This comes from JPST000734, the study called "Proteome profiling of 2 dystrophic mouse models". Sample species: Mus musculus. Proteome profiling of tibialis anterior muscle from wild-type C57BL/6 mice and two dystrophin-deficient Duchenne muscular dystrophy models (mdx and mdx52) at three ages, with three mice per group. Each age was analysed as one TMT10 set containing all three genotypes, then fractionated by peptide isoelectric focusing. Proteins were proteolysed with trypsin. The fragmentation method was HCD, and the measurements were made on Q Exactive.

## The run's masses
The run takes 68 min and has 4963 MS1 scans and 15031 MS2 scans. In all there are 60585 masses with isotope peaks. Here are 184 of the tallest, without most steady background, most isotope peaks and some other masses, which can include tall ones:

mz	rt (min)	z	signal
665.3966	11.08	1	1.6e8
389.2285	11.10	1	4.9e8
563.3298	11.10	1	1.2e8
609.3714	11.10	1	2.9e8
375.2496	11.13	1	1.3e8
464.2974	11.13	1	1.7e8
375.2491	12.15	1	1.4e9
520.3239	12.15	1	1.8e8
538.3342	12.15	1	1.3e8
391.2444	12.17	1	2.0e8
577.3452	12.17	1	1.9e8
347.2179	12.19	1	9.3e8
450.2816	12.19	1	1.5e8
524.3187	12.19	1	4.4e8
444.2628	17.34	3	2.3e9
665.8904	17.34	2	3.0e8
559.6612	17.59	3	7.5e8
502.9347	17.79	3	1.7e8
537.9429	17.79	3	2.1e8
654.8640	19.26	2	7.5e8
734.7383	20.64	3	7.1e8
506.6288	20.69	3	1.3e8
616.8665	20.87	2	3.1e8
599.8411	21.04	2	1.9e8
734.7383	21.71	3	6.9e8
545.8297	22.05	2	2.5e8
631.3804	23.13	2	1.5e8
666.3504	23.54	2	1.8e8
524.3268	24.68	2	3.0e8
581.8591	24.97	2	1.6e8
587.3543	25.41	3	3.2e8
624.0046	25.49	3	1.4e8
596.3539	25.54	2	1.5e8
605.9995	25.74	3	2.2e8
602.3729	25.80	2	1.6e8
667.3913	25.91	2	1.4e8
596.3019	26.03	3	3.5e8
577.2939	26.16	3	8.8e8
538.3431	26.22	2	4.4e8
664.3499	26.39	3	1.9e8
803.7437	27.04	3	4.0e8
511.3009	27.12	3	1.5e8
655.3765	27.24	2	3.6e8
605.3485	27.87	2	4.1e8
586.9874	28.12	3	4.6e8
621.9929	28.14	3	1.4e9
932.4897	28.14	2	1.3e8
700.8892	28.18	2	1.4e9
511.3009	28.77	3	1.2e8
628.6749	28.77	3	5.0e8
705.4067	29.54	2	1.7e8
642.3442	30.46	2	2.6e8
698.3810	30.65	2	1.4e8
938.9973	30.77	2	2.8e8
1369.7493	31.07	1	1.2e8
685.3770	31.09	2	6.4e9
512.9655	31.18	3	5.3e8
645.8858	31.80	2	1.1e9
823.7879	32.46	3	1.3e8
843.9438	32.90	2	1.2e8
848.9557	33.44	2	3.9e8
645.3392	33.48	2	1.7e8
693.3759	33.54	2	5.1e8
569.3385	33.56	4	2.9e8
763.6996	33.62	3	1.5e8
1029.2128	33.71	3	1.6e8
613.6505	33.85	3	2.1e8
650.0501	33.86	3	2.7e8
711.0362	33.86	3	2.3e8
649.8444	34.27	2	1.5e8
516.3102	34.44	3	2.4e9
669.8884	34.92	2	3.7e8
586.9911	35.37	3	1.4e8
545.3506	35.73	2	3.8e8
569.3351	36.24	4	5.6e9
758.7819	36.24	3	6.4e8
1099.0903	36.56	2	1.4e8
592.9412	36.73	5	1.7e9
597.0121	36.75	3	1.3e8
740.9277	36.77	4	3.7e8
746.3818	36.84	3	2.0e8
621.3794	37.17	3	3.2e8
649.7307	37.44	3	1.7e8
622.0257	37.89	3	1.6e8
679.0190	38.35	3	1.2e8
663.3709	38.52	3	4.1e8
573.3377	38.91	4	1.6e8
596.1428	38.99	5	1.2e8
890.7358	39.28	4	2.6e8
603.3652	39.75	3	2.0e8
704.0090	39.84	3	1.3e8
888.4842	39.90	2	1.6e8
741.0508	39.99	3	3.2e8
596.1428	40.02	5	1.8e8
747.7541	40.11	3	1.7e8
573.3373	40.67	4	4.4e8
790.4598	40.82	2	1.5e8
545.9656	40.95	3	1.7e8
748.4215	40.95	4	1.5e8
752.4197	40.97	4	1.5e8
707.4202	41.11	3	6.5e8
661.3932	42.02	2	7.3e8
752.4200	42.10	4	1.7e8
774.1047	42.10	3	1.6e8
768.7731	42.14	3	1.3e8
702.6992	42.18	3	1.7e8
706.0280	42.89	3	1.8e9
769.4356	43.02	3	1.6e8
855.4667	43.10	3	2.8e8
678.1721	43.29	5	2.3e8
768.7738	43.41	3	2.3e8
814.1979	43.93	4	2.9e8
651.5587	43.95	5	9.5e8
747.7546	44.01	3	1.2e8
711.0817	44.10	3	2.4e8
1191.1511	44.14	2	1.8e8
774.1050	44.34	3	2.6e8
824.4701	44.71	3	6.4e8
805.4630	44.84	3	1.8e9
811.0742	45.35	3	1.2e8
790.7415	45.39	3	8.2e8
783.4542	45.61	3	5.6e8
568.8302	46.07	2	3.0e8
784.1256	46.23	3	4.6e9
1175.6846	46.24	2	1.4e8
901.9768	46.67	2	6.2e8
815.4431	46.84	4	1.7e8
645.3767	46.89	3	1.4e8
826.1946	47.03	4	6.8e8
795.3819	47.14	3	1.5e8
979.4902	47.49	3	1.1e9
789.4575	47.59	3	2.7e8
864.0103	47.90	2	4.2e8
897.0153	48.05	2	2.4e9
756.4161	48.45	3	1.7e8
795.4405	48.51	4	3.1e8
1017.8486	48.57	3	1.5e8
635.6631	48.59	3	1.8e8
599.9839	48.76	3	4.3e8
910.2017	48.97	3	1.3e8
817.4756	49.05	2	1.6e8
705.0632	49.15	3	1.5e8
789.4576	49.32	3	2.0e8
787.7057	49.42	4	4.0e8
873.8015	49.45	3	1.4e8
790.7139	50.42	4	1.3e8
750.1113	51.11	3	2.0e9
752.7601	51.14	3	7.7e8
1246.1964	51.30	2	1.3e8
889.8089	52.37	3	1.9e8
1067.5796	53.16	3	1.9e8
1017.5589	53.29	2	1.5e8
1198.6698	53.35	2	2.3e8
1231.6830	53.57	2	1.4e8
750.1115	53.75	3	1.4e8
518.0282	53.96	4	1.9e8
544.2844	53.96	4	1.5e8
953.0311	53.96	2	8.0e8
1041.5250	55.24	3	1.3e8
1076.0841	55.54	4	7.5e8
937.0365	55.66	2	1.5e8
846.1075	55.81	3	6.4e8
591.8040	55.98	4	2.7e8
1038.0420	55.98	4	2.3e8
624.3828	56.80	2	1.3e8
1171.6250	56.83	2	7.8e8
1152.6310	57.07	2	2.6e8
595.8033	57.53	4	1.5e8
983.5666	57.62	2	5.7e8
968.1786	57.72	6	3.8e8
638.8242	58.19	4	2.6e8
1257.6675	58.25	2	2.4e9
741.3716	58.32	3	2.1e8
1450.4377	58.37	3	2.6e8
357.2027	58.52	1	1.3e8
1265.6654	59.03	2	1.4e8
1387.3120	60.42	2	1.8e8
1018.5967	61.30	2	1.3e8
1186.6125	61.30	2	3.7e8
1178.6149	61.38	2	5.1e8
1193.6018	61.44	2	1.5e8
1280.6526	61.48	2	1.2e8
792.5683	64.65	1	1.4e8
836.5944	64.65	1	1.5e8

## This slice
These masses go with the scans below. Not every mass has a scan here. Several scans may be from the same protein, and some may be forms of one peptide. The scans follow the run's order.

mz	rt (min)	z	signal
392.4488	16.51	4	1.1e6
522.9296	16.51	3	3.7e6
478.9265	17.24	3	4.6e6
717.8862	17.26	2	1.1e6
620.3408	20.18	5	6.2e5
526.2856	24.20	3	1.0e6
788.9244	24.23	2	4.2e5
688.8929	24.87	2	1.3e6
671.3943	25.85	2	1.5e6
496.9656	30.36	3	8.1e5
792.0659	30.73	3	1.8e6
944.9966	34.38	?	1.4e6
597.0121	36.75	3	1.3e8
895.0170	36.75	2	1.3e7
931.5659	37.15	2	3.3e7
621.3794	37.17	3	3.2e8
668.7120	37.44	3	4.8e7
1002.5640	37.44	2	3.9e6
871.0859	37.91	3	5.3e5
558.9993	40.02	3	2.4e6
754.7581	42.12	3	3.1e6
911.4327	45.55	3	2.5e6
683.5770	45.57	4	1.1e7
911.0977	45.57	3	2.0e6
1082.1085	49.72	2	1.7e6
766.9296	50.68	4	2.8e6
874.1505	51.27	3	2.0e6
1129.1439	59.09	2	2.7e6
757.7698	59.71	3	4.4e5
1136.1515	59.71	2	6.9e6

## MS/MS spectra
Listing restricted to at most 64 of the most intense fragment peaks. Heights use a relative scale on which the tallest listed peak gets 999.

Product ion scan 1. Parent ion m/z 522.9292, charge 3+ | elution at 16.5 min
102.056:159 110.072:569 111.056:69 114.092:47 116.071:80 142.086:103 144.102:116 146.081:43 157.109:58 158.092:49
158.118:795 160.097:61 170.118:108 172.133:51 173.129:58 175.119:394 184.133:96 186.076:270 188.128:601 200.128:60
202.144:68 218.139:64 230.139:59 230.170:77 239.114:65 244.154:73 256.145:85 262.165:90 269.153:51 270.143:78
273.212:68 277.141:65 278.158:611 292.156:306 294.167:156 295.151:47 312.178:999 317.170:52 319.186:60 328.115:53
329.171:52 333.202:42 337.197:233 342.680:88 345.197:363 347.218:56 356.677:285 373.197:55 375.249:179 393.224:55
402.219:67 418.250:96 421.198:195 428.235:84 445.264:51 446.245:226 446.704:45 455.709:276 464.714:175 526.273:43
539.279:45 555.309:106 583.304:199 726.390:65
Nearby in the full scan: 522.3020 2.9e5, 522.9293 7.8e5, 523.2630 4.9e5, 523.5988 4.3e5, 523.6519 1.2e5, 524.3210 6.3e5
Labelled peaks: [(175.119, "y1"), (312.178, "y2"), (526.273, "y4"), (726.390, "y6"), (345.197, "b1"), (446.245, "b2"), (583.304, "b3"), (292.156, "b3++"), (356.677, "b4++"), (421.198, "b5++"), (464.714, "b6++"), (157.109, "y1-H2O"), (158.092, "y1-NH3"), (294.167, "y2-H2O"), (295.151, "y2-NH3"), (428.235, "b2-H2O"), (455.709, "b6-H2O++"), (418.250, "a2"), (555.309, "a3"), (239.114, "internal TH"), (102.056, "E immonium"), (110.072, "H immonium"), (230.170, "cleaved tag")]
Rank 1: (+229.16)-DTHEESLVDHR
Chance of being right: 99%

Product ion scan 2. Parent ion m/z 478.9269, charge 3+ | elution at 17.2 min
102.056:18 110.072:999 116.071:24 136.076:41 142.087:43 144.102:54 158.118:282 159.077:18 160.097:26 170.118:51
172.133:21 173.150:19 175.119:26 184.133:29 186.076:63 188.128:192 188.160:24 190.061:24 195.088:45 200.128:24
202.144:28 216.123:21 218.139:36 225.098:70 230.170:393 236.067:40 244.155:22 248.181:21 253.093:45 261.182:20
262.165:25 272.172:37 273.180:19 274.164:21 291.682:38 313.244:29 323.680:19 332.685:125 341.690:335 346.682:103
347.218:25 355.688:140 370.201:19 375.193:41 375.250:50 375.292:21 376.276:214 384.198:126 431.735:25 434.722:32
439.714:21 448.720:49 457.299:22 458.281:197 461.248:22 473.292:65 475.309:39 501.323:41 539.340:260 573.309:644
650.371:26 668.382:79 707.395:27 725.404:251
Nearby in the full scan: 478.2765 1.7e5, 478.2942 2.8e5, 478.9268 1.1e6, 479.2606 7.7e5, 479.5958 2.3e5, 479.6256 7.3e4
Labelled peaks: [(376.276, "y1"), (539.340, "y2"), (668.382, "y3"), (725.404, "y4"), (431.735, "y5++"), (458.281, "b1"), (573.309, "b2"), (355.688, "b3++"), (384.198, "b4++"), (448.720, "b5++"), (650.371, "y3-H2O"), (707.395, "y4-H2O"), (346.682, "b3-H2O++"), (375.193, "b4-H2O++"), (439.714, "b5-H2O++"), (195.088, "internal HG"), (225.098, "internal DH-CO"), (253.093, "internal DH"), (102.056, "E immonium"), (110.072, "H immonium"), (136.076, "Y immonium"), (230.170, "cleaved tag")]
Rank 1: (+229.16)-K(+100.02)DHGEYK(+229.16)
Chance of being right: 90%

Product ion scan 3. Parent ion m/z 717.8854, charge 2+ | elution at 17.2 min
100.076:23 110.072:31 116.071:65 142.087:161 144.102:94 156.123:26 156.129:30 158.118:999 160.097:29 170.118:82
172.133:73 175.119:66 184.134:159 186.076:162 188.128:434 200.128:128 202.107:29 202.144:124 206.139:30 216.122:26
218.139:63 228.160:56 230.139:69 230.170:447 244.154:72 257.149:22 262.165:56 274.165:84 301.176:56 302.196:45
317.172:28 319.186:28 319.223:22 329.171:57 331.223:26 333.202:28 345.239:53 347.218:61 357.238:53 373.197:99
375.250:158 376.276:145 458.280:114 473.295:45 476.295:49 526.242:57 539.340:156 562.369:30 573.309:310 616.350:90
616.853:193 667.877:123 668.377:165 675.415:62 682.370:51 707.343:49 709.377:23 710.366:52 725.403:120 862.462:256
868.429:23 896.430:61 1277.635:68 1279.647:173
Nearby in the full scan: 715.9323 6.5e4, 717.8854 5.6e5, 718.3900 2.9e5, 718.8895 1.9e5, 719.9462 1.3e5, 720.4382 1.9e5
Same neutral mass as scan 2, in a different charge state and at about the same time. Recurring here: scan 2's b1, b2, y1, y2, y3 and y4.
Labelled peaks: [(376.276, "y1"), (539.340, "y2"), (668.377, "y3"), (725.403, "y4"), (862.462, "y5"), (458.280, "b1"), (573.309, "b2"), (710.366, "b3"), (896.430, "b5"), (682.370, "a3"), (709.377, "parent-NH3++"), (110.072, "H immonium"), (230.170, "cleaved tag")]
Rank 1: (+229.16)-K(+100.02)DHGEYK(+229.16)
Chance of being right: 90%

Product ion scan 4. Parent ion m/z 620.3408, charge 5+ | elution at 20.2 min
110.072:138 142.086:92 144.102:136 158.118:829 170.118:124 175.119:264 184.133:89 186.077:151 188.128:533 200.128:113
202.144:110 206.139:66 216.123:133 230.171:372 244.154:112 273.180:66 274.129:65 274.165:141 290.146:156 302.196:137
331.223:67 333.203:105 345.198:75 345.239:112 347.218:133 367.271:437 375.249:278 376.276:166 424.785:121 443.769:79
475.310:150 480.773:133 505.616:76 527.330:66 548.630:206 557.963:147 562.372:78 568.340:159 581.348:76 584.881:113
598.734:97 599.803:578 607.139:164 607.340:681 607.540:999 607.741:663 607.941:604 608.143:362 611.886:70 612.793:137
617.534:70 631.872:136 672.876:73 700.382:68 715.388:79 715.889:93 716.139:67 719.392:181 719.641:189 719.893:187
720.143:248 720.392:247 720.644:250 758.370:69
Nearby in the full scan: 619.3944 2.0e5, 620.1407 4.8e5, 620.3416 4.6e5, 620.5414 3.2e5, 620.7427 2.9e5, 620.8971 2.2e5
Labelled peaks: [(376.276, "y1"), (367.271, "y2++"), (424.785, "y3++"), (475.310, "y4++"), (345.198, "b1"), (480.773, "b4++"), (557.963, "b10+++"), (607.340, "parent-CH4SO^5"), (230.171, "cleaved tag"), (607.540, "parent-CH4SO^5 13C"), (607.741, "parent-CH4SO^5 13C2"), (607.941, "parent-CH4SO^5 13C3")]
Rank 1: (+229.16)-DK(+229.16)EEQRPSNEVTM(+15.99)ETDK(+229.16)K(+229.16) via the M+1 peak
Chance of being right: 65%
Other candidates: (+229.16)-DK(+229.16)EEQRP(+15.99)SNEVTMETDK(+229.16)K(+229.16) via the M+1 peak (5%); something else (30%)
These differ only in where the modification sits.

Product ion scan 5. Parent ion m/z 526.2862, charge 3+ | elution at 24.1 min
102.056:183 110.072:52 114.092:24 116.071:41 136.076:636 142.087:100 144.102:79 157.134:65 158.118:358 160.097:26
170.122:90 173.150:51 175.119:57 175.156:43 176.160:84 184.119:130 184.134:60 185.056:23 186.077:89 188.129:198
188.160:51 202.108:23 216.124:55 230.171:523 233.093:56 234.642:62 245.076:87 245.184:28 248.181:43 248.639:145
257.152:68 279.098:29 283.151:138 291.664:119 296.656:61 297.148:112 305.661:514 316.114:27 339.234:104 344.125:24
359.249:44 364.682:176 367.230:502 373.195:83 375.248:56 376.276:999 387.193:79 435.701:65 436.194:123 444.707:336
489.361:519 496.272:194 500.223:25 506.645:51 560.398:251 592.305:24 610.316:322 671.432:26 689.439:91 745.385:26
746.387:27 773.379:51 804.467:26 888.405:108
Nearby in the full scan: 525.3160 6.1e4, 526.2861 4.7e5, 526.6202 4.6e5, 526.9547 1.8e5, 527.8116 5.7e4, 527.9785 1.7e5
Labelled peaks: [(376.276, "y1"), (489.361, "y2"), (245.184, "y2++"), (560.398, "y3"), (689.439, "y4"), (804.467, "y5"), (367.230, "b1"), (184.119, "b1++"), (496.272, "b2"), (248.639, "b2++"), (610.316, "b3"), (305.661, "b3++"), (773.379, "b4"), (387.193, "b4++"), (888.405, "b5"), (444.707, "b5++"), (359.249, "y1-NH3"), (671.432, "y4-H2O"), (592.305, "b3-H2O"), (296.656, "b3-H2O++"), (297.148, "b3-NH3++"), (435.701, "b5-H2O++"), (436.194, "b5-NH3++"), (500.223, "b6-H2O++"), (339.234, "a1"), (745.385, "a4"), (245.076, "internal DE"), (279.098, "internal YD"), (316.114, "internal DEA"), (102.056, "E immonium"), (110.072, "H immonium"), (136.076, "Y immonium"), (230.171, "cleaved tag")]
Rank 1: (+229.16)-HENYDEALK(+229.16)
Chance of being right: 99%

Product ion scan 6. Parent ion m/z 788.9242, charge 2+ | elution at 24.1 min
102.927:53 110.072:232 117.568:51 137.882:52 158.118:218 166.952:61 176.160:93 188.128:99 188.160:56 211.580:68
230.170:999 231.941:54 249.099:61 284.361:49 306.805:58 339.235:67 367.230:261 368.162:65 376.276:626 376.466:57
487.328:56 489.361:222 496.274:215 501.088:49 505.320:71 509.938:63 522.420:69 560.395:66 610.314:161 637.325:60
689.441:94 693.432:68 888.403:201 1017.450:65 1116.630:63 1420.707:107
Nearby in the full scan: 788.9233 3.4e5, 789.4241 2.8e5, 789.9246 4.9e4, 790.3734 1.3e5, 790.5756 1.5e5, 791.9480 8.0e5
Same neutral mass as scan 5, in a different charge state and at about the same time. Recurring here: scan 5's b1, b2, b3, b5, y1, y2, y3 and y4.
Labelled peaks: [(376.276, "y1"), (489.361, "y2"), (560.395, "y3"), (689.441, "y4"), (367.230, "b1"), (496.274, "b2"), (610.314, "b3"), (888.403, "b5"), (1017.450, "b6"), (339.235, "a1"), (110.072, "H immonium"), (230.170, "cleaved tag")]
Rank 1: (+229.16)-HENYDEALK(+229.16)
Chance of being right: 99%

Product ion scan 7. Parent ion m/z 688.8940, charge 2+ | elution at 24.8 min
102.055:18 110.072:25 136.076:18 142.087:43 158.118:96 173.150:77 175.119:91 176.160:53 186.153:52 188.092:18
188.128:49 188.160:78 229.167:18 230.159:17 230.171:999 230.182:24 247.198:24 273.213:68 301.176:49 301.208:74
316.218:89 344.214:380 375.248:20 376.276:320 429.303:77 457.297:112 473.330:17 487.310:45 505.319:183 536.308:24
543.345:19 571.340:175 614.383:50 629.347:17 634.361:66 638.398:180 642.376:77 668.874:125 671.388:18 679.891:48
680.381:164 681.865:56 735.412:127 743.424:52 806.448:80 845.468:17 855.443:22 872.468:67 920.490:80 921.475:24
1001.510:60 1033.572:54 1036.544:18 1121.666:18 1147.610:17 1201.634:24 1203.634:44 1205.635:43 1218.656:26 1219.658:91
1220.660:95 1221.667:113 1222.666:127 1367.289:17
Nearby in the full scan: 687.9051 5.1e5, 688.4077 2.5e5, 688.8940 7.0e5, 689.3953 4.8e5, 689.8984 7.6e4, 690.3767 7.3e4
Labelled peaks: [(376.276, "y1"), (505.319, "y2"), (634.361, "y3"), (735.412, "y4"), (806.448, "y5"), (920.490, "y6"), (1033.572, "y7"), (344.214, "b1"), (457.297, "b2"), (571.340, "b3"), (642.376, "b4"), (743.424, "b5"), (872.468, "b6"), (1001.510, "b7"), (487.310, "y2-H2O"), (855.443, "b6-NH3"), (316.218, "a1"), (429.303, "a2"), (543.345, "a3"), (614.383, "a4"), (679.891, "parent-H2O++"), (680.381, "parent-NH3++"), (102.055, "E immonium"), (230.171, "cleaved tag")]
Rank 1: (+229.16)-NLNATEEK(+229.16)
Chance of being right: 99%

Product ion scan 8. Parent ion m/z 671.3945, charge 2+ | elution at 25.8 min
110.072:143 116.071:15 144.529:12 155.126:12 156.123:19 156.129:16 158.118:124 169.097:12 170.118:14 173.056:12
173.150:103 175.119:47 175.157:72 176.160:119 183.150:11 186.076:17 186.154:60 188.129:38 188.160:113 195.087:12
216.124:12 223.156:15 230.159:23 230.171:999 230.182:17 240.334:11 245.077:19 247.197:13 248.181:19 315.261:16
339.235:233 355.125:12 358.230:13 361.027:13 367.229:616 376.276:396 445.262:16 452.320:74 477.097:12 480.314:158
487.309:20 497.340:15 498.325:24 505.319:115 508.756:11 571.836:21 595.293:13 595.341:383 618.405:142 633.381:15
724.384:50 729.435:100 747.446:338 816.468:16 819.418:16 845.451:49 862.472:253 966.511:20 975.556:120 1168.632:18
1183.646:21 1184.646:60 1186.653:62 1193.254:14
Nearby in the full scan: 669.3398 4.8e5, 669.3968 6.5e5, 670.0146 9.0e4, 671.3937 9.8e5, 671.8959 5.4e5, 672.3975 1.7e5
Labelled peaks: [(376.276, "y1"), (618.405, "y3"), (747.446, "y4"), (862.472, "y5"), (975.556, "y6"), (367.229, "b1"), (480.314, "b2"), (595.341, "b3"), (724.384, "b4"), (966.511, "b6"), (729.435, "y4-H2O"), (845.451, "y5-NH3"), (339.235, "a1"), (452.320, "a2"), (245.077, "internal DE"), (110.072, "H immonium"), (230.171, "cleaved tag")]
Rank 1: (+229.16)-HLDEEIK(+229.16)
Chance of being right: 55%
Other candidates: (+229.16)-HLDEIEK(+229.16) (35%)
These differ by one swap of neighbours.

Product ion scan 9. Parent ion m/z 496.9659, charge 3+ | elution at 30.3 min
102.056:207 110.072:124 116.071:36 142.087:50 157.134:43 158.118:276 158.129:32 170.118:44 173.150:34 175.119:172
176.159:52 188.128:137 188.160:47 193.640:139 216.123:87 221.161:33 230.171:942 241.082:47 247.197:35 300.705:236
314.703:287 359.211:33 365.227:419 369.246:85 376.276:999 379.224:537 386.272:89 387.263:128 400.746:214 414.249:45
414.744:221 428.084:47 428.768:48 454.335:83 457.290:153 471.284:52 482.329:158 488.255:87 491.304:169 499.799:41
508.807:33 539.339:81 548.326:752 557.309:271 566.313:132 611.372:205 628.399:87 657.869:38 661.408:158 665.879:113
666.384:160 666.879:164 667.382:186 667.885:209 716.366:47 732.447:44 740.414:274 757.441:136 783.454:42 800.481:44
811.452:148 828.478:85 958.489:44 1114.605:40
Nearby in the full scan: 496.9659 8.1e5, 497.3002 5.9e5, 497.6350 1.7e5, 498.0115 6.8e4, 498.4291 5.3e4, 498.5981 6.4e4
Labelled peaks: [(376.276, "y1"), (661.408, "y4"), (732.447, "y5"), (359.211, "b1"), (628.399, "b3"), (314.703, "b3++"), (757.441, "b4"), (379.224, "b4++"), (828.478, "b5"), (414.744, "b5++"), (557.309, "b8++"), (611.372, "b3-NH3"), (740.414, "b4-NH3"), (811.452, "b5-NH3"), (800.481, "a5"), (102.056, "E immonium"), (230.171, "cleaved tag")]
Rank 1: (+229.16)-ELREATSPK(+229.16)
Chance of being right: 90%

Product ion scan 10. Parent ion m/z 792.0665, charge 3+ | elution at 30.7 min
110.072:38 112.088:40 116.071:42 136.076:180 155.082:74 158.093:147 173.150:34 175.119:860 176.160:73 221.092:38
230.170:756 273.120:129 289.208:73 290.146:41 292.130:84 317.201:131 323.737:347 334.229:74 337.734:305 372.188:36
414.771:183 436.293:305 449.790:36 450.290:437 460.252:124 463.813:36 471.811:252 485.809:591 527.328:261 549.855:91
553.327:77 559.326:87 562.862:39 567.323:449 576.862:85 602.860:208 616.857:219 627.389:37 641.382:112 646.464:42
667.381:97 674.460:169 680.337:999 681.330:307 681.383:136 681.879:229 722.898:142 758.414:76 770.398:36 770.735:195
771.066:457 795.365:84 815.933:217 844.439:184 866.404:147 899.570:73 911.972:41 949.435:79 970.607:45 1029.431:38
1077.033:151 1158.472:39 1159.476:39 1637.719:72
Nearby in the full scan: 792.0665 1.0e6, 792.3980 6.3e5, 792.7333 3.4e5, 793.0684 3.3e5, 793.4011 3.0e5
Labelled peaks: [(175.119, "y1"), (290.146, "y2"), (460.252, "y4"), (680.337, "y6"), (795.365, "y7"), (866.404, "y8"), (317.201, "b1"), (674.460, "b2"), (337.734, "b2++"), (414.771, "b4++"), (899.570, "b5"), (450.290, "b5++"), (970.607, "b6"), (485.809, "b6++"), (567.323, "b7++"), (616.857, "b8++"), (681.383, "b9++"), (158.093, "y1-NH3"), (273.120, "y2-NH3"), (372.188, "y3-NH3"), (949.435, "y9-CH4SO"), (289.208, "a1"), (646.464, "a2"), (770.735, "parent-CH4SO+++"), (155.082, "internal PG"), (221.092, "internal GY"), (292.130, "internal GYA"), (112.088, "R-NH3 immonium"), (136.076, "Y immonium"), (230.170, "cleaved tag"), (771.066, "parent-CH4SO+++ 13C")]
Rank 1: (+229.16)-SK(+229.16)PGAAM(+31.99)VEM(+15.99)ADGYAVDR
Chance of being right: 90%

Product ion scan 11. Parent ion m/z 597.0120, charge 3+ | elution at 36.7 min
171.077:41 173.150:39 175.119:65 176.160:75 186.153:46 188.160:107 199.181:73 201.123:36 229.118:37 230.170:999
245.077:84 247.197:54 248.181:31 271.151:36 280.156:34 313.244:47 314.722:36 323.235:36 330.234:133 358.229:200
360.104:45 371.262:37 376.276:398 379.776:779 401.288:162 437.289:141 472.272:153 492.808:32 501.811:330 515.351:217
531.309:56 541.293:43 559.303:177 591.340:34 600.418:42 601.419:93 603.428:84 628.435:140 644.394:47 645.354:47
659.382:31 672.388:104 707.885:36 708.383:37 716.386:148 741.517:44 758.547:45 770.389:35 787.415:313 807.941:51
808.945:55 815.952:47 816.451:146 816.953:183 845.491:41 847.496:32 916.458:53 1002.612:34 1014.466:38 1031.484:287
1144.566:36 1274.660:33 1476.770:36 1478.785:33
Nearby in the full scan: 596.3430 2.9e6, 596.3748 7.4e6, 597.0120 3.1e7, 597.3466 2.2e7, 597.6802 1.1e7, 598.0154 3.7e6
Labelled peaks: [(376.276, "y1"), (323.235, "y3++"), (758.547, "y4"), (379.776, "y4++"), (437.289, "y5++"), (1002.612, "y6"), (501.811, "y6++"), (659.382, "y9++"), (358.229, "b1"), (472.272, "b2"), (559.303, "b3"), (672.388, "b4"), (787.415, "b5"), (916.458, "b6"), (1031.484, "b7"), (1144.566, "b8"), (515.351, "y2-NH3"), (628.435, "y3-NH3"), (314.722, "y3-NH3++"), (741.517, "y4-NH3"), (371.262, "y4-NH3++"), (492.808, "y6-H2O++"), (707.885, "y10-NH3++"), (541.293, "b3-H2O"), (770.389, "b5-NH3"), (1014.466, "b7-NH3"), (330.234, "a1"), (531.309, "a3"), (644.394, "a4"), (591.340, "parent-NH3+++"), (201.123, "internal SL"), (229.118, "internal LD"), (245.077, "internal DE"), (360.104, "internal DED"), (230.170, "cleaved tag"), (708.383, "y10-NH3++ 13C")]
Rank 1: (+229.16)-QNSLDEDLIRK(+229.16)
Chance of being right: 99%

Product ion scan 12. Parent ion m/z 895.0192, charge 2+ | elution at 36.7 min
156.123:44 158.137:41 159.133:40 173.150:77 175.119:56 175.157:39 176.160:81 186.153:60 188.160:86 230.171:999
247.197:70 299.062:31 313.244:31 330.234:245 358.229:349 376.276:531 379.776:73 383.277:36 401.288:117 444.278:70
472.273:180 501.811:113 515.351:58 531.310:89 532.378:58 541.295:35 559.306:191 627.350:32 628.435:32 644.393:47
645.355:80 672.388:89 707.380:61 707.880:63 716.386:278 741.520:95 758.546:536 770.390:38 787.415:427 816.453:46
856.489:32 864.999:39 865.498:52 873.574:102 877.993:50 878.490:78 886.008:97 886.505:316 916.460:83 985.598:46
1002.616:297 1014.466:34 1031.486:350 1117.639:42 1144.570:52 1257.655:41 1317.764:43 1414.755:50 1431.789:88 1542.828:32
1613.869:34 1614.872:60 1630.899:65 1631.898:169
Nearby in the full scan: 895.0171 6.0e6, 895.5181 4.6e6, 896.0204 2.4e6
The same neutral mass as scan 11, at another charge and at about the same time. The peaks in common include that scan's b5, b6, b7, b8, y1, y4, y6 and y6++.
Labelled peaks: [(376.276, "y1"), (532.378, "y2"), (758.546, "y4"), (873.574, "y5"), (1002.616, "y6"), (501.811, "y6++"), (1117.639, "y7"), (1317.764, "y9"), (358.229, "b1"), (472.273, "b2"), (559.306, "b3"), (672.388, "b4"), (787.415, "b5"), (916.460, "b6"), (1031.486, "b7"), (1144.570, "b8"), (1257.655, "b9"), (707.380, "b10++"), (515.351, "y2-NH3"), (628.435, "y3-NH3"), (741.520, "y4-NH3"), (985.598, "y6-NH3"), (541.295, "b3-H2O"), (770.390, "b5-NH3"), (1014.466, "b7-NH3"), (330.234, "a1"), (444.278, "a2"), (531.310, "a3"), (644.393, "a4"), (886.008, "parent-H2O++"), (886.505, "parent-NH3++"), (383.277, "internal LIR"), (230.171, "cleaved tag"), (707.880, "b10++ 13C")]
Rank 1: (+229.16)-QNSLDEDLIRK(+229.16)
Chance of being right: 99%

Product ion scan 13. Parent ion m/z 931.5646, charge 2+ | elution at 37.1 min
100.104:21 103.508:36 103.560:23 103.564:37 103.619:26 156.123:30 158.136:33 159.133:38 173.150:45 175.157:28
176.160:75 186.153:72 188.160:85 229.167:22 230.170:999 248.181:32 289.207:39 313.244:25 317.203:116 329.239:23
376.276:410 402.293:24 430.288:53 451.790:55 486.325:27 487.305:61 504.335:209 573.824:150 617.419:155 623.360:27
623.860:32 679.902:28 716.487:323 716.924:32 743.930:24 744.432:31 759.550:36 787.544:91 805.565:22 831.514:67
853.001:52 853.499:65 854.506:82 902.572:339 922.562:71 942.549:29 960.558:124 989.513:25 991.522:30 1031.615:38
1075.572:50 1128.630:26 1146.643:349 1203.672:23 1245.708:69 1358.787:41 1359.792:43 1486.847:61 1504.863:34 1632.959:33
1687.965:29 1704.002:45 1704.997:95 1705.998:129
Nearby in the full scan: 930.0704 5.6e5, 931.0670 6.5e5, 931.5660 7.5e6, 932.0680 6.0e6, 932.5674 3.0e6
Labelled peaks: [(376.276, "y1"), (504.335, "y2"), (617.419, "y3"), (716.487, "y4"), (831.514, "y5"), (960.558, "y6"), (716.924, "y8++"), (317.203, "b1"), (430.288, "b2"), (787.544, "b3"), (902.572, "b4"), (1031.615, "b5"), (1146.643, "b6"), (573.824, "b6++"), (1245.708, "b7"), (623.360, "b7++"), (1358.787, "b8"), (679.902, "b8++"), (1486.847, "b9"), (743.930, "b9++"), (486.325, "y2-H2O"), (487.305, "y2-NH3"), (942.549, "y6-H2O"), (1128.630, "b6-H2O"), (289.207, "a1"), (402.293, "a2"), (759.550, "a3"), (922.562, "parent-H2O++"), (230.170, "cleaved tag"), (623.860, "b7++ 13C"), (744.432, "b9++ 13C"), (1359.792, "b8 13C")]
Rank 1: (+229.16)-SLK(+229.16)DEDVLQK(+229.16)
Chance of being right: 99%

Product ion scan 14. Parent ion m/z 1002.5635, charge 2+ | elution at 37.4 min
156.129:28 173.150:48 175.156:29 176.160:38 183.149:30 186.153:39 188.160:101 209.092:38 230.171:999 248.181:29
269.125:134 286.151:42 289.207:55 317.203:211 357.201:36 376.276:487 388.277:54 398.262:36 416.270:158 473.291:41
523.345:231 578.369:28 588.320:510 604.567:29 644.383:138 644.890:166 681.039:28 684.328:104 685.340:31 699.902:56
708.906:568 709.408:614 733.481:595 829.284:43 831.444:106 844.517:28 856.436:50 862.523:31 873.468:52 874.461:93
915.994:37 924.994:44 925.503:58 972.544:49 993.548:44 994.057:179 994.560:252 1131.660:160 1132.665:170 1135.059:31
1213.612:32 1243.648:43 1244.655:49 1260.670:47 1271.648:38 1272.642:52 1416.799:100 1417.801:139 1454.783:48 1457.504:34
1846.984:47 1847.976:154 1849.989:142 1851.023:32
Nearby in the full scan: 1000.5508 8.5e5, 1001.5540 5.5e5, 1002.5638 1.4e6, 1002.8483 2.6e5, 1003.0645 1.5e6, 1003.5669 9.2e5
Labelled peaks: [(376.276, "y1"), (523.345, "y2"), (733.481, "y4"), (862.523, "y5"), (1131.660, "y8"), (644.383, "y9++"), (1416.799, "y10"), (708.906, "y10++"), (317.203, "b1"), (416.270, "b2"), (473.291, "b3"), (588.320, "b4"), (873.468, "b6"), (1271.648, "b10"), (844.517, "y5-H2O"), (699.902, "y10-H2O++"), (398.262, "b2-H2O"), (856.436, "b6-NH3"), (289.207, "a1"), (388.277, "a2"), (1243.648, "a10"), (994.057, "parent-NH3++"), (286.151, "internal ER"), (230.171, "cleaved tag"), (644.890, "y9++ 13C"), (709.408, "y10++ 13C"), (994.560, "parent-NH3++ 13C"), (1132.665, "y8 13C"), (1244.655, "a10 13C"), (1272.642, "b10 13C"), (1417.801, "y10 13C")]
Rank 1: (+229.16)-SVGDERPATEPLFK(+229.16)
Chance of being right: 99%

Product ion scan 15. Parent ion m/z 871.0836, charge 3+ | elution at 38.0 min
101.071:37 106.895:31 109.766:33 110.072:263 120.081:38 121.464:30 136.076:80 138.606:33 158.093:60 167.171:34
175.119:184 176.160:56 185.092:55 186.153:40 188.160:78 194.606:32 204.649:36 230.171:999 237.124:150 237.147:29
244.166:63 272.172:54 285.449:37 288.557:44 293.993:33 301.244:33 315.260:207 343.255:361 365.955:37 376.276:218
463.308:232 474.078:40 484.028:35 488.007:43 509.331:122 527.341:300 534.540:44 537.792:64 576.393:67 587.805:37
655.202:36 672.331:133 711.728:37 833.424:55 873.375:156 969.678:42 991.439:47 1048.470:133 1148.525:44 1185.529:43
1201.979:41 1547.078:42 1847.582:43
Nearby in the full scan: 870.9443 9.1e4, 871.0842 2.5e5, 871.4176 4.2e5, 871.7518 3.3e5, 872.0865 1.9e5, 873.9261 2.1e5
Labelled peaks: [(175.119, "y1"), (272.172, "y2"), (672.331, "y6"), (991.439, "y8"), (1048.470, "y9"), (1185.529, "y10"), (343.255, "b1"), (527.341, "b3"), (158.093, "y1-NH3"), (873.375, "y7-NH3"), (509.331, "b3-H2O"), (315.260, "a1"), (110.072, "H immonium"), (230.171, "cleaved tag")]
Rank 1: (+229.16)-LPSPPNTVDM(+15.99)EHGTW(+31.99)PSESPR
Chance of being right: 35%
Other candidates: something else (65%)

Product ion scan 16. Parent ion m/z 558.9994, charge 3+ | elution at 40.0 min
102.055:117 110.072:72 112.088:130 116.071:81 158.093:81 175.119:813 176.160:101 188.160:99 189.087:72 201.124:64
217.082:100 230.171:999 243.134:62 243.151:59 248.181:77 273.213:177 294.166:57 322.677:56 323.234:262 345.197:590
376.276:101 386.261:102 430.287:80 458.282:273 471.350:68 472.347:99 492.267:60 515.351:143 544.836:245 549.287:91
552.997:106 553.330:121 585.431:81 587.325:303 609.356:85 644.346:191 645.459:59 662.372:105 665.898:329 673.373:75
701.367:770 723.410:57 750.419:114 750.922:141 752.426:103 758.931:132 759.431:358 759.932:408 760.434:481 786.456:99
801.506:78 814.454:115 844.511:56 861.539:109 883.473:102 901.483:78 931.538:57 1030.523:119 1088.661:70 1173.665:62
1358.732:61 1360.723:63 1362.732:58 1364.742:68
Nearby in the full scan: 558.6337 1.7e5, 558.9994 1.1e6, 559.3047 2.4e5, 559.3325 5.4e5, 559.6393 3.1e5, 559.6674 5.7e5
Labelled peaks: [(175.119, "y1"), (645.459, "y3"), (323.234, "y3++"), (861.539, "y5"), (1088.661, "y8"), (544.836, "y8++"), (609.356, "y9++"), (665.898, "y10++"), (345.197, "b1"), (458.282, "b2"), (587.325, "b3"), (644.346, "b4"), (701.367, "b5"), (814.454, "b6"), (901.483, "b7"), (1030.523, "b8"), (158.093, "y1-NH3"), (515.351, "y2-NH3"), (844.511, "y5-NH3"), (883.473, "b7-H2O"), (430.287, "a2"), (673.373, "a5"), (786.456, "a6"), (552.997, "parent-H2O+++"), (189.087, "internal SE-CO"), (201.124, "internal IS"), (217.082, "internal SE"), (243.134, "internal LE"), (471.350, "internal LK(+229.16)"), (102.055, "E immonium"), (112.088, "R-NH3 immonium"), (230.171, "cleaved tag"), (553.330, "parent-H2O+++ 13C")]
Rank 1: (+229.16)-DLEGGISELK(+229.16)R
Chance of being right: 99%

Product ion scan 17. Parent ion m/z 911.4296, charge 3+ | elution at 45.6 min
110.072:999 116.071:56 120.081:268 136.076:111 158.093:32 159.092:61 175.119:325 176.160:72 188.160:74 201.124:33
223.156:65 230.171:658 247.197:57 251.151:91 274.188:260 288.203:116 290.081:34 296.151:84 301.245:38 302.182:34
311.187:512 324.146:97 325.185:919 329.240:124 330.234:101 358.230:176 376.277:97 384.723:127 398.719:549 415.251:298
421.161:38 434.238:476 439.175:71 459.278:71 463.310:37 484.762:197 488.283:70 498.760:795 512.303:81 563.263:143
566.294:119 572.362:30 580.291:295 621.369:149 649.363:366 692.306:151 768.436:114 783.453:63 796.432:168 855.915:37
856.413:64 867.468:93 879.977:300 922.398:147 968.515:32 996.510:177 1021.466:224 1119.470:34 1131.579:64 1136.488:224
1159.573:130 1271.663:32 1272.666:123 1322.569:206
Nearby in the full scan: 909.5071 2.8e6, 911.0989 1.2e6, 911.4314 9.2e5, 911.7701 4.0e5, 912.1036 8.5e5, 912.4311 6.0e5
Labelled peaks: [(175.119, "y1"), (274.188, "y2"), (563.263, "y4"), (692.306, "y5"), (922.398, "y7"), (1021.466, "y8"), (1136.488, "y9"), (1322.569, "y10"), (358.230, "b1"), (415.251, "b2"), (512.303, "b3"), (649.363, "b4"), (325.185, "b4++"), (796.432, "b5"), (398.719, "b5++"), (867.468, "b6"), (434.238, "b6++"), (996.510, "b7"), (498.760, "b7++"), (1159.573, "b8"), (580.291, "b8++"), (1272.666, "b9"), (855.915, "b12++"), (158.093, "y1-NH3"), (1119.470, "y9-NH3"), (330.234, "a1"), (621.369, "a4"), (768.436, "a5"), (968.515, "a7"), (1131.579, "a8"), (201.124, "internal VT"), (223.156, "internal LH-CO"), (251.151, "internal LH"), (290.081, "internal EC(+57.02)"), (296.151, "internal HW-CO"), (324.146, "internal HW"), (439.175, "internal HWD"), (110.072, "H immonium"), (120.081, "F immonium"), (136.076, "Y immonium"), (159.092, "W immonium"), (230.171, "cleaved tag"), (856.413, "b12++ 13C")]
Rank 1: (+229.16)-QGPHFAEYLHWDVTEEC(+57.02)EVR via the M+1 peak
Chance of being right: 99%

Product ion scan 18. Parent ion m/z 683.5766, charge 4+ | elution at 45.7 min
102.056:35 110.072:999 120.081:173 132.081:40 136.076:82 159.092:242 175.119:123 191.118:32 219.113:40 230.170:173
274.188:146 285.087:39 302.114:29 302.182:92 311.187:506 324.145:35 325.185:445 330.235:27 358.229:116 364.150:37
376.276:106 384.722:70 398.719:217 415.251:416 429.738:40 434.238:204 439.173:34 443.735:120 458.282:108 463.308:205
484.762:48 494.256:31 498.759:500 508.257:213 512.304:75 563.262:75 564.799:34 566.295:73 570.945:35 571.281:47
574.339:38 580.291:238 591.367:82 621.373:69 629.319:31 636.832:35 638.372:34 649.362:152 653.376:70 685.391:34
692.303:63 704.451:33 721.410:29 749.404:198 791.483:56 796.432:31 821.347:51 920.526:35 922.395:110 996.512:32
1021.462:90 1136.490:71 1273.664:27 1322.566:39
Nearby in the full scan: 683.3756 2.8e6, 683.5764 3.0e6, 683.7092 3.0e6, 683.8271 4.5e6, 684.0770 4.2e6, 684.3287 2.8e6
Labelled peaks: [(175.119, "y1"), (274.188, "y2"), (563.262, "y4"), (692.303, "y5"), (821.347, "y6"), (922.395, "y7"), (1021.462, "y8"), (1136.490, "y9"), (1322.566, "y10"), (358.229, "b1"), (415.251, "b2"), (512.304, "b3"), (649.362, "b4"), (325.185, "b4++"), (796.432, "b5"), (398.719, "b5++"), (434.238, "b6++"), (996.512, "b7"), (498.759, "b7++"), (580.291, "b8++"), (636.832, "b9++"), (570.945, "b12+++"), (571.281, "b8-H2O++"), (330.235, "a1"), (191.118, "internal FA-CO"), (219.113, "internal FA"), (302.114, "internal WD"), (324.145, "internal HW"), (364.150, "internal AEY"), (439.173, "internal HWD"), (102.056, "E immonium"), (110.072, "H immonium"), (120.081, "F immonium"), (136.076, "Y immonium"), (159.092, "W immonium"), (230.170, "cleaved tag")]
Rank 1: (+229.16)-QGPHFAEYLHWDVTEEC(+57.02)EVR
Chance of being right: 99%
Probably mixed in: (+229.16)-LDYQHEIESLQSK(+229.16) (3+, m/z 683.38): y1 376.276, b2 458.282, y2 463.308, y3 591.367, y4 704.451, b4 749.404, y5 791.483, y6 920.526

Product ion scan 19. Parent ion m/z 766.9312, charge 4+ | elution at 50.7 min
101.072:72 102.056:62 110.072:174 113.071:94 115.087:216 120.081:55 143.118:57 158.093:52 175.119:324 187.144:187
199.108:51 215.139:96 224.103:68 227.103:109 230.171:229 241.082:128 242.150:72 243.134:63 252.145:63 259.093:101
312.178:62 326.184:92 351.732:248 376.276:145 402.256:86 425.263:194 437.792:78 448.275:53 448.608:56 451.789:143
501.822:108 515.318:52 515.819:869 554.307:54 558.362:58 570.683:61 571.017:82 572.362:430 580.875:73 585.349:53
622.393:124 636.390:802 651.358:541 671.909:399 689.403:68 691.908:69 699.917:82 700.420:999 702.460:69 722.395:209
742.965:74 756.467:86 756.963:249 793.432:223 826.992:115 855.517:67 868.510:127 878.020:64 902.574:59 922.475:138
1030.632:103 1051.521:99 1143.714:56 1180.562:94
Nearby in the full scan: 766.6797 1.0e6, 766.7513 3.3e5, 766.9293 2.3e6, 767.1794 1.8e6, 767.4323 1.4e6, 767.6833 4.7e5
Labelled peaks: [(175.119, "y1"), (312.178, "y2"), (425.263, "y3"), (554.307, "y4"), (651.358, "y5"), (326.184, "y5++"), (722.395, "y6"), (793.432, "y7"), (922.475, "y8"), (1051.521, "y9"), (1180.562, "y10"), (702.460, "b2"), (351.732, "b2++"), (402.256, "b3++"), (902.574, "b4"), (451.789, "b4++"), (1030.632, "b5"), (515.819, "b5++"), (1143.714, "b6"), (572.362, "b6++"), (636.390, "b7++"), (671.909, "b8++"), (700.420, "b9++"), (756.963, "b10++"), (158.093, "y1-NH3"), (691.908, "b9-NH3++"), (187.144, "internal TI-CO"), (199.108, "internal PE-CO"), (215.139, "internal TI"), (227.103, "internal PE"), (241.082, "internal EE-H2O"), (242.150, "internal QI"), (243.134, "internal IE"), (259.093, "internal EE"), (101.072, "Q immonium"), (102.056, "E immonium"), (110.072, "H immonium"), (230.171, "cleaved tag")]
Rank 1: (+229.16)-K(+229.16)DTVQIQAGLRTIEEEAAPEIHR via the M+2 peak
Chance of being right: 99%

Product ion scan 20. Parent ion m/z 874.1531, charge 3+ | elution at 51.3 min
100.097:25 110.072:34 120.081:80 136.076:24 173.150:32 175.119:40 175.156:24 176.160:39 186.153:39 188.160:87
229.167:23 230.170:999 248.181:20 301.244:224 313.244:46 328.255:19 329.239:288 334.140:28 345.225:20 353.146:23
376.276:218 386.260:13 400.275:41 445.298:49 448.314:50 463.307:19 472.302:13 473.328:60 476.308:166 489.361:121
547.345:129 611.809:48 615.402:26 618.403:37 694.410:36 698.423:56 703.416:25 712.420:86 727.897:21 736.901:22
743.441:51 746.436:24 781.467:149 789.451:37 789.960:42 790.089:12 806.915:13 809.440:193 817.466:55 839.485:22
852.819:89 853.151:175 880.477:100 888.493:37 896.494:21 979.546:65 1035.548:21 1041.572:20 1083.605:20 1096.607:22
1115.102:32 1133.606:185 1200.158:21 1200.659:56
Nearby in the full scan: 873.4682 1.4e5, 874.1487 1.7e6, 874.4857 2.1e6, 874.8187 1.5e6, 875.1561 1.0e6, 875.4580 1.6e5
Labelled peaks: [(376.276, "y1"), (489.361, "y2"), (618.403, "y3"), (781.467, "y4"), (896.494, "y5"), (329.239, "b1"), (476.308, "b2"), (547.345, "b3"), (694.410, "b4"), (809.440, "b5"), (880.477, "b6"), (979.546, "b7"), (712.420, "b9++"), (1133.606, "y8-CH4SO"), (703.416, "b9-H2O++"), (301.244, "a1"), (448.314, "a2"), (852.819, "parent-CH4SO+++"), (334.140, "internal AFD"), (445.298, "internal SK(+229.16)"), (615.402, "internal AVSK(+229.16)"), (120.081, "F immonium"), (136.076, "Y immonium"), (230.170, "cleaved tag"), (853.151, "parent-CH4SO+++ 13C")]
Rank 1: (+229.16)-VFAFDAVSK(+229.16)PGM(+15.99)DYELK(+229.16)
Chance of being right: 99%

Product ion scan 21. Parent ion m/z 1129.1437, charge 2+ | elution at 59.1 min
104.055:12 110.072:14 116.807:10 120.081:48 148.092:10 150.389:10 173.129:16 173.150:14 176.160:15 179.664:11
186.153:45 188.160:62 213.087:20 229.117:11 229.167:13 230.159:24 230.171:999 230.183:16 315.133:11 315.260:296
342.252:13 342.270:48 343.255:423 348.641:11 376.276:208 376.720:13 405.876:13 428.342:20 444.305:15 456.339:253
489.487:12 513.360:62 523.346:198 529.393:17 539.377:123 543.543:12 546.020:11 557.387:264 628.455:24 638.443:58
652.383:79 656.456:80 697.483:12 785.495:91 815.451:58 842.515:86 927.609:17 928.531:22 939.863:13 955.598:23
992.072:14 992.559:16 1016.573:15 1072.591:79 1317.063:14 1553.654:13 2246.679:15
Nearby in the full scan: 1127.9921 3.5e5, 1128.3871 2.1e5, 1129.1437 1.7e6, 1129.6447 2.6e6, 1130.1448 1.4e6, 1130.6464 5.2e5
Labelled peaks: [(376.276, "y1"), (523.346, "y2"), (652.383, "y3"), (815.451, "y4"), (928.531, "y5"), (1072.591, "y7"), (343.255, "b1"), (456.339, "b2"), (557.387, "b3"), (656.456, "b4"), (785.495, "b5"), (842.515, "b6"), (955.598, "b7"), (539.377, "b3-H2O"), (638.443, "b4-H2O"), (315.260, "a1"), (428.342, "a2"), (529.393, "a3"), (927.609, "a7"), (229.117, "internal VE"), (120.081, "F immonium"), (230.171, "cleaved tag")]
Rank 1: (+229.16)-ILTVEGLTEGSLYEFK(+229.16)
Chance of being right: 99%

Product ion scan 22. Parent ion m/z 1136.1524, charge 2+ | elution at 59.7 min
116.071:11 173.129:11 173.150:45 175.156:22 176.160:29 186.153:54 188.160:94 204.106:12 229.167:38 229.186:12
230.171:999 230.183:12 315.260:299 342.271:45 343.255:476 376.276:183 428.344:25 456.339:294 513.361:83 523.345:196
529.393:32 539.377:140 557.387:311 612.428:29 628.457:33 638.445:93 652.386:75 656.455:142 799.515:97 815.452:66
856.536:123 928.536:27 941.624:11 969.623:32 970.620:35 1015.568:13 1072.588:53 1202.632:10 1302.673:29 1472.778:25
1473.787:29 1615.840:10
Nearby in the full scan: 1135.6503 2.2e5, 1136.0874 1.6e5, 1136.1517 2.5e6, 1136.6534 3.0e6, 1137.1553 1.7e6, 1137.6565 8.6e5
Relative to scan 21, the neutral mass is about 14.02 Da heavier. Recurring here: scan 21's b3, b4, y1, y2, y3, y4, y5 and y7. Shifted by that mass: that scan's b5 to 799.515, b6 to 856.536, b7 to 969.623.
Labelled peaks: [(376.276, "y1"), (523.345, "y2"), (652.386, "y3"), (815.452, "y4"), (928.536, "y5"), (1015.568, "y6"), (1072.588, "y7"), (1302.673, "y9"), (1472.778, "y11"), (1615.840, "y12"), (343.255, "b1"), (456.339, "b2"), (557.387, "b3"), (656.455, "b4"), (799.515, "b5"), (856.536, "b6"), (969.623, "b7"), (539.377, "b3-H2O"), (638.445, "b4-H2O"), (315.260, "a1"), (428.344, "a2"), (529.393, "a3"), (628.457, "a4"), (941.624, "a7"), (230.171, "cleaved tag"), (970.620, "b7 13C"), (1473.787, "y11 13C")]
Rank 1: (+229.16)-ILTVE(+14.02)GLTEGSLYEFK(+229.16)
Chance of being right: 90%

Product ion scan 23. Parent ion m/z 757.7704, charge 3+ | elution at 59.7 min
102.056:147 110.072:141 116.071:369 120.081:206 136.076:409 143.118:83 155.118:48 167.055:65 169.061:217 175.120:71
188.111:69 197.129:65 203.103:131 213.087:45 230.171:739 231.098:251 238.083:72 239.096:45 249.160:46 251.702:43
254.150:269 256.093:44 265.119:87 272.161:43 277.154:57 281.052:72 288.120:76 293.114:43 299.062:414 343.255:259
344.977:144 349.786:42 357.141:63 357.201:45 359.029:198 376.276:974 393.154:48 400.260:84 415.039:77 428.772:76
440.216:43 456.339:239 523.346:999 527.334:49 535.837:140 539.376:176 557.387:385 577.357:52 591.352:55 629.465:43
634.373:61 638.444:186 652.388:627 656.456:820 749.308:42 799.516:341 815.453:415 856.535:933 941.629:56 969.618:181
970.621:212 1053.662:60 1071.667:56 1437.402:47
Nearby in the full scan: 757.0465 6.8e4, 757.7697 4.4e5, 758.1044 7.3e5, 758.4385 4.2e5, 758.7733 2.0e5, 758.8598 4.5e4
The same neutral mass as scan 22, at another charge and at about the same time. Recurring here: scan 22's b4, b5, b6, b7, y1, y2, y3 and y4.
Labelled peaks: [(376.276, "y1"), (523.346, "y2"), (652.388, "y3"), (815.453, "y4"), (343.255, "b1"), (456.339, "b2"), (557.387, "b3"), (656.456, "b4"), (799.516, "b5"), (856.535, "b6"), (969.618, "b7"), (634.373, "y3-H2O"), (539.376, "b3-H2O"), (638.444, "b4-H2O"), (941.629, "a7"), (203.103, "internal TE-CO"), (213.087, "internal TE-H2O"), (231.098, "internal TE"), (249.160, "internal LY-CO"), (254.150, "internal GLT-H2O"), (265.119, "internal YE-CO"), (272.161, "internal GLT"), (277.154, "internal LY"), (288.120, "internal TEG"), (293.114, "internal YE"), (102.056, "E immonium"), (120.081, "F immonium"), (136.076, "Y immonium"), (230.171, "cleaved tag"), (970.621, "b7 13C")]
Rank 1: (+229.16)-ILTVE(+14.02)GLTEGSLYEFK(+229.16)
Chance of being right: 90%

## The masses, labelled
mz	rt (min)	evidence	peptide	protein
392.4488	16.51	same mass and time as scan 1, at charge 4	(+229.16)-DTHEESLVDHR	Prune2
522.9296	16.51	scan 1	(+229.16)-DTHEESLVDHR	Prune2
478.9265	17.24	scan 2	(+229.16)-K(+100.02)DHGEYK(+229.16)	Myom2
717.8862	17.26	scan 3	(+229.16)-K(+100.02)DHGEYK(+229.16)	Myom2
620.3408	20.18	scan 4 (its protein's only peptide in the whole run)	(+229.16)-DK(+229.16)EEQRPSNEVTM(+15.99)ETDK(+229.16)K(+229.16) via the M+1 peak (uncertain)	Fam114a2, if the peptide is right (rests on one peptide)
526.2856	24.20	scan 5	(+229.16)-HENYDEALK(+229.16)	Xab2
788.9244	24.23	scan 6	(+229.16)-HENYDEALK(+229.16)	Xab2
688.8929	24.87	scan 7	(+229.16)-NLNATEEK(+229.16)	Sod2
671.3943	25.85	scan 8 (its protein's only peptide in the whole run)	(+229.16)-HLDEEIK(+229.16) (uncertain)	St18, if the peptide is right (rests on one peptide)
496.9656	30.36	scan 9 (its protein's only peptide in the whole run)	(+229.16)-ELREATSPK(+229.16)	Egfr (rests on one peptide)
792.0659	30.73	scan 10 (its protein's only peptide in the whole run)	(+229.16)-SK(+229.16)PGAAM(+31.99)VEM(+15.99)ADGYAVDR	Hnrnpl (rests on one peptide)
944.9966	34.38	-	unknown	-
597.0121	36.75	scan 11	(+229.16)-QNSLDEDLIRK(+229.16)	Uba1
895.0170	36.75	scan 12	(+229.16)-QNSLDEDLIRK(+229.16)	Uba1
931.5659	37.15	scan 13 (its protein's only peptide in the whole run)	(+229.16)-SLK(+229.16)DEDVLQK(+229.16)	Tecr (rests on one peptide)
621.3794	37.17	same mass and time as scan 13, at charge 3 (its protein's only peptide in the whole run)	(+229.16)-SLK(+229.16)DEDVLQK(+229.16)	Tecr (rests on one peptide)
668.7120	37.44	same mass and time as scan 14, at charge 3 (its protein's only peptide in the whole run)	(+229.16)-SVGDERPATEPLFK(+229.16)	Sptb (rests on one peptide)
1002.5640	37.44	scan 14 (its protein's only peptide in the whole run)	(+229.16)-SVGDERPATEPLFK(+229.16)	Sptb (rests on one peptide)
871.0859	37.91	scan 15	(+229.16)-LPSPPNTVDM(+15.99)EHGTW(+31.99)PSESPR (only a guess)	Prune2, if the peptide is right
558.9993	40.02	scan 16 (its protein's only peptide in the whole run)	(+229.16)-DLEGGISELK(+229.16)R	Syne1 (rests on one peptide)
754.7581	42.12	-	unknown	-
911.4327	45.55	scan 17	(+229.16)-QGPHFAEYLHWDVTEEC(+57.02)EVR via the M+1 peak	Myom2
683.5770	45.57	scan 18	(+229.16)-QGPHFAEYLHWDVTEEC(+57.02)EVR	Myom2
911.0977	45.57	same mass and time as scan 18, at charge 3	(+229.16)-QGPHFAEYLHWDVTEEC(+57.02)EVR	Myom2
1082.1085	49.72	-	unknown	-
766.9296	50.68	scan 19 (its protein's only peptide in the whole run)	(+229.16)-K(+229.16)DTVQIQAGLRTIEEEAAPEIHR via the M+2 peak	Cacna1s (rests on one peptide)
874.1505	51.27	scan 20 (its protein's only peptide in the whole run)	(+229.16)-VFAFDAVSK(+229.16)PGM(+15.99)DYELK(+229.16)	Irf2bpl (rests on one peptide)
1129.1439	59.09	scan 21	(+229.16)-ILTVEGLTEGSLYEFK(+229.16)	Myom2
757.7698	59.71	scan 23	(+229.16)-ILTVE(+14.02)GLTEGSLYEFK(+229.16)	Myom2
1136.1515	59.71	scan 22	(+229.16)-ILTVE(+14.02)GLTEGSLYEFK(+229.16)	Myom2

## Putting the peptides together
- Scans 2, 3, 17, 18, 21, 22 and 23: 3 peptides of Myomesin 2 (Myom2, Q14BI5). These scans cover residues 769-784, 1128-1147 and 1193-1199 of its 1463 residues.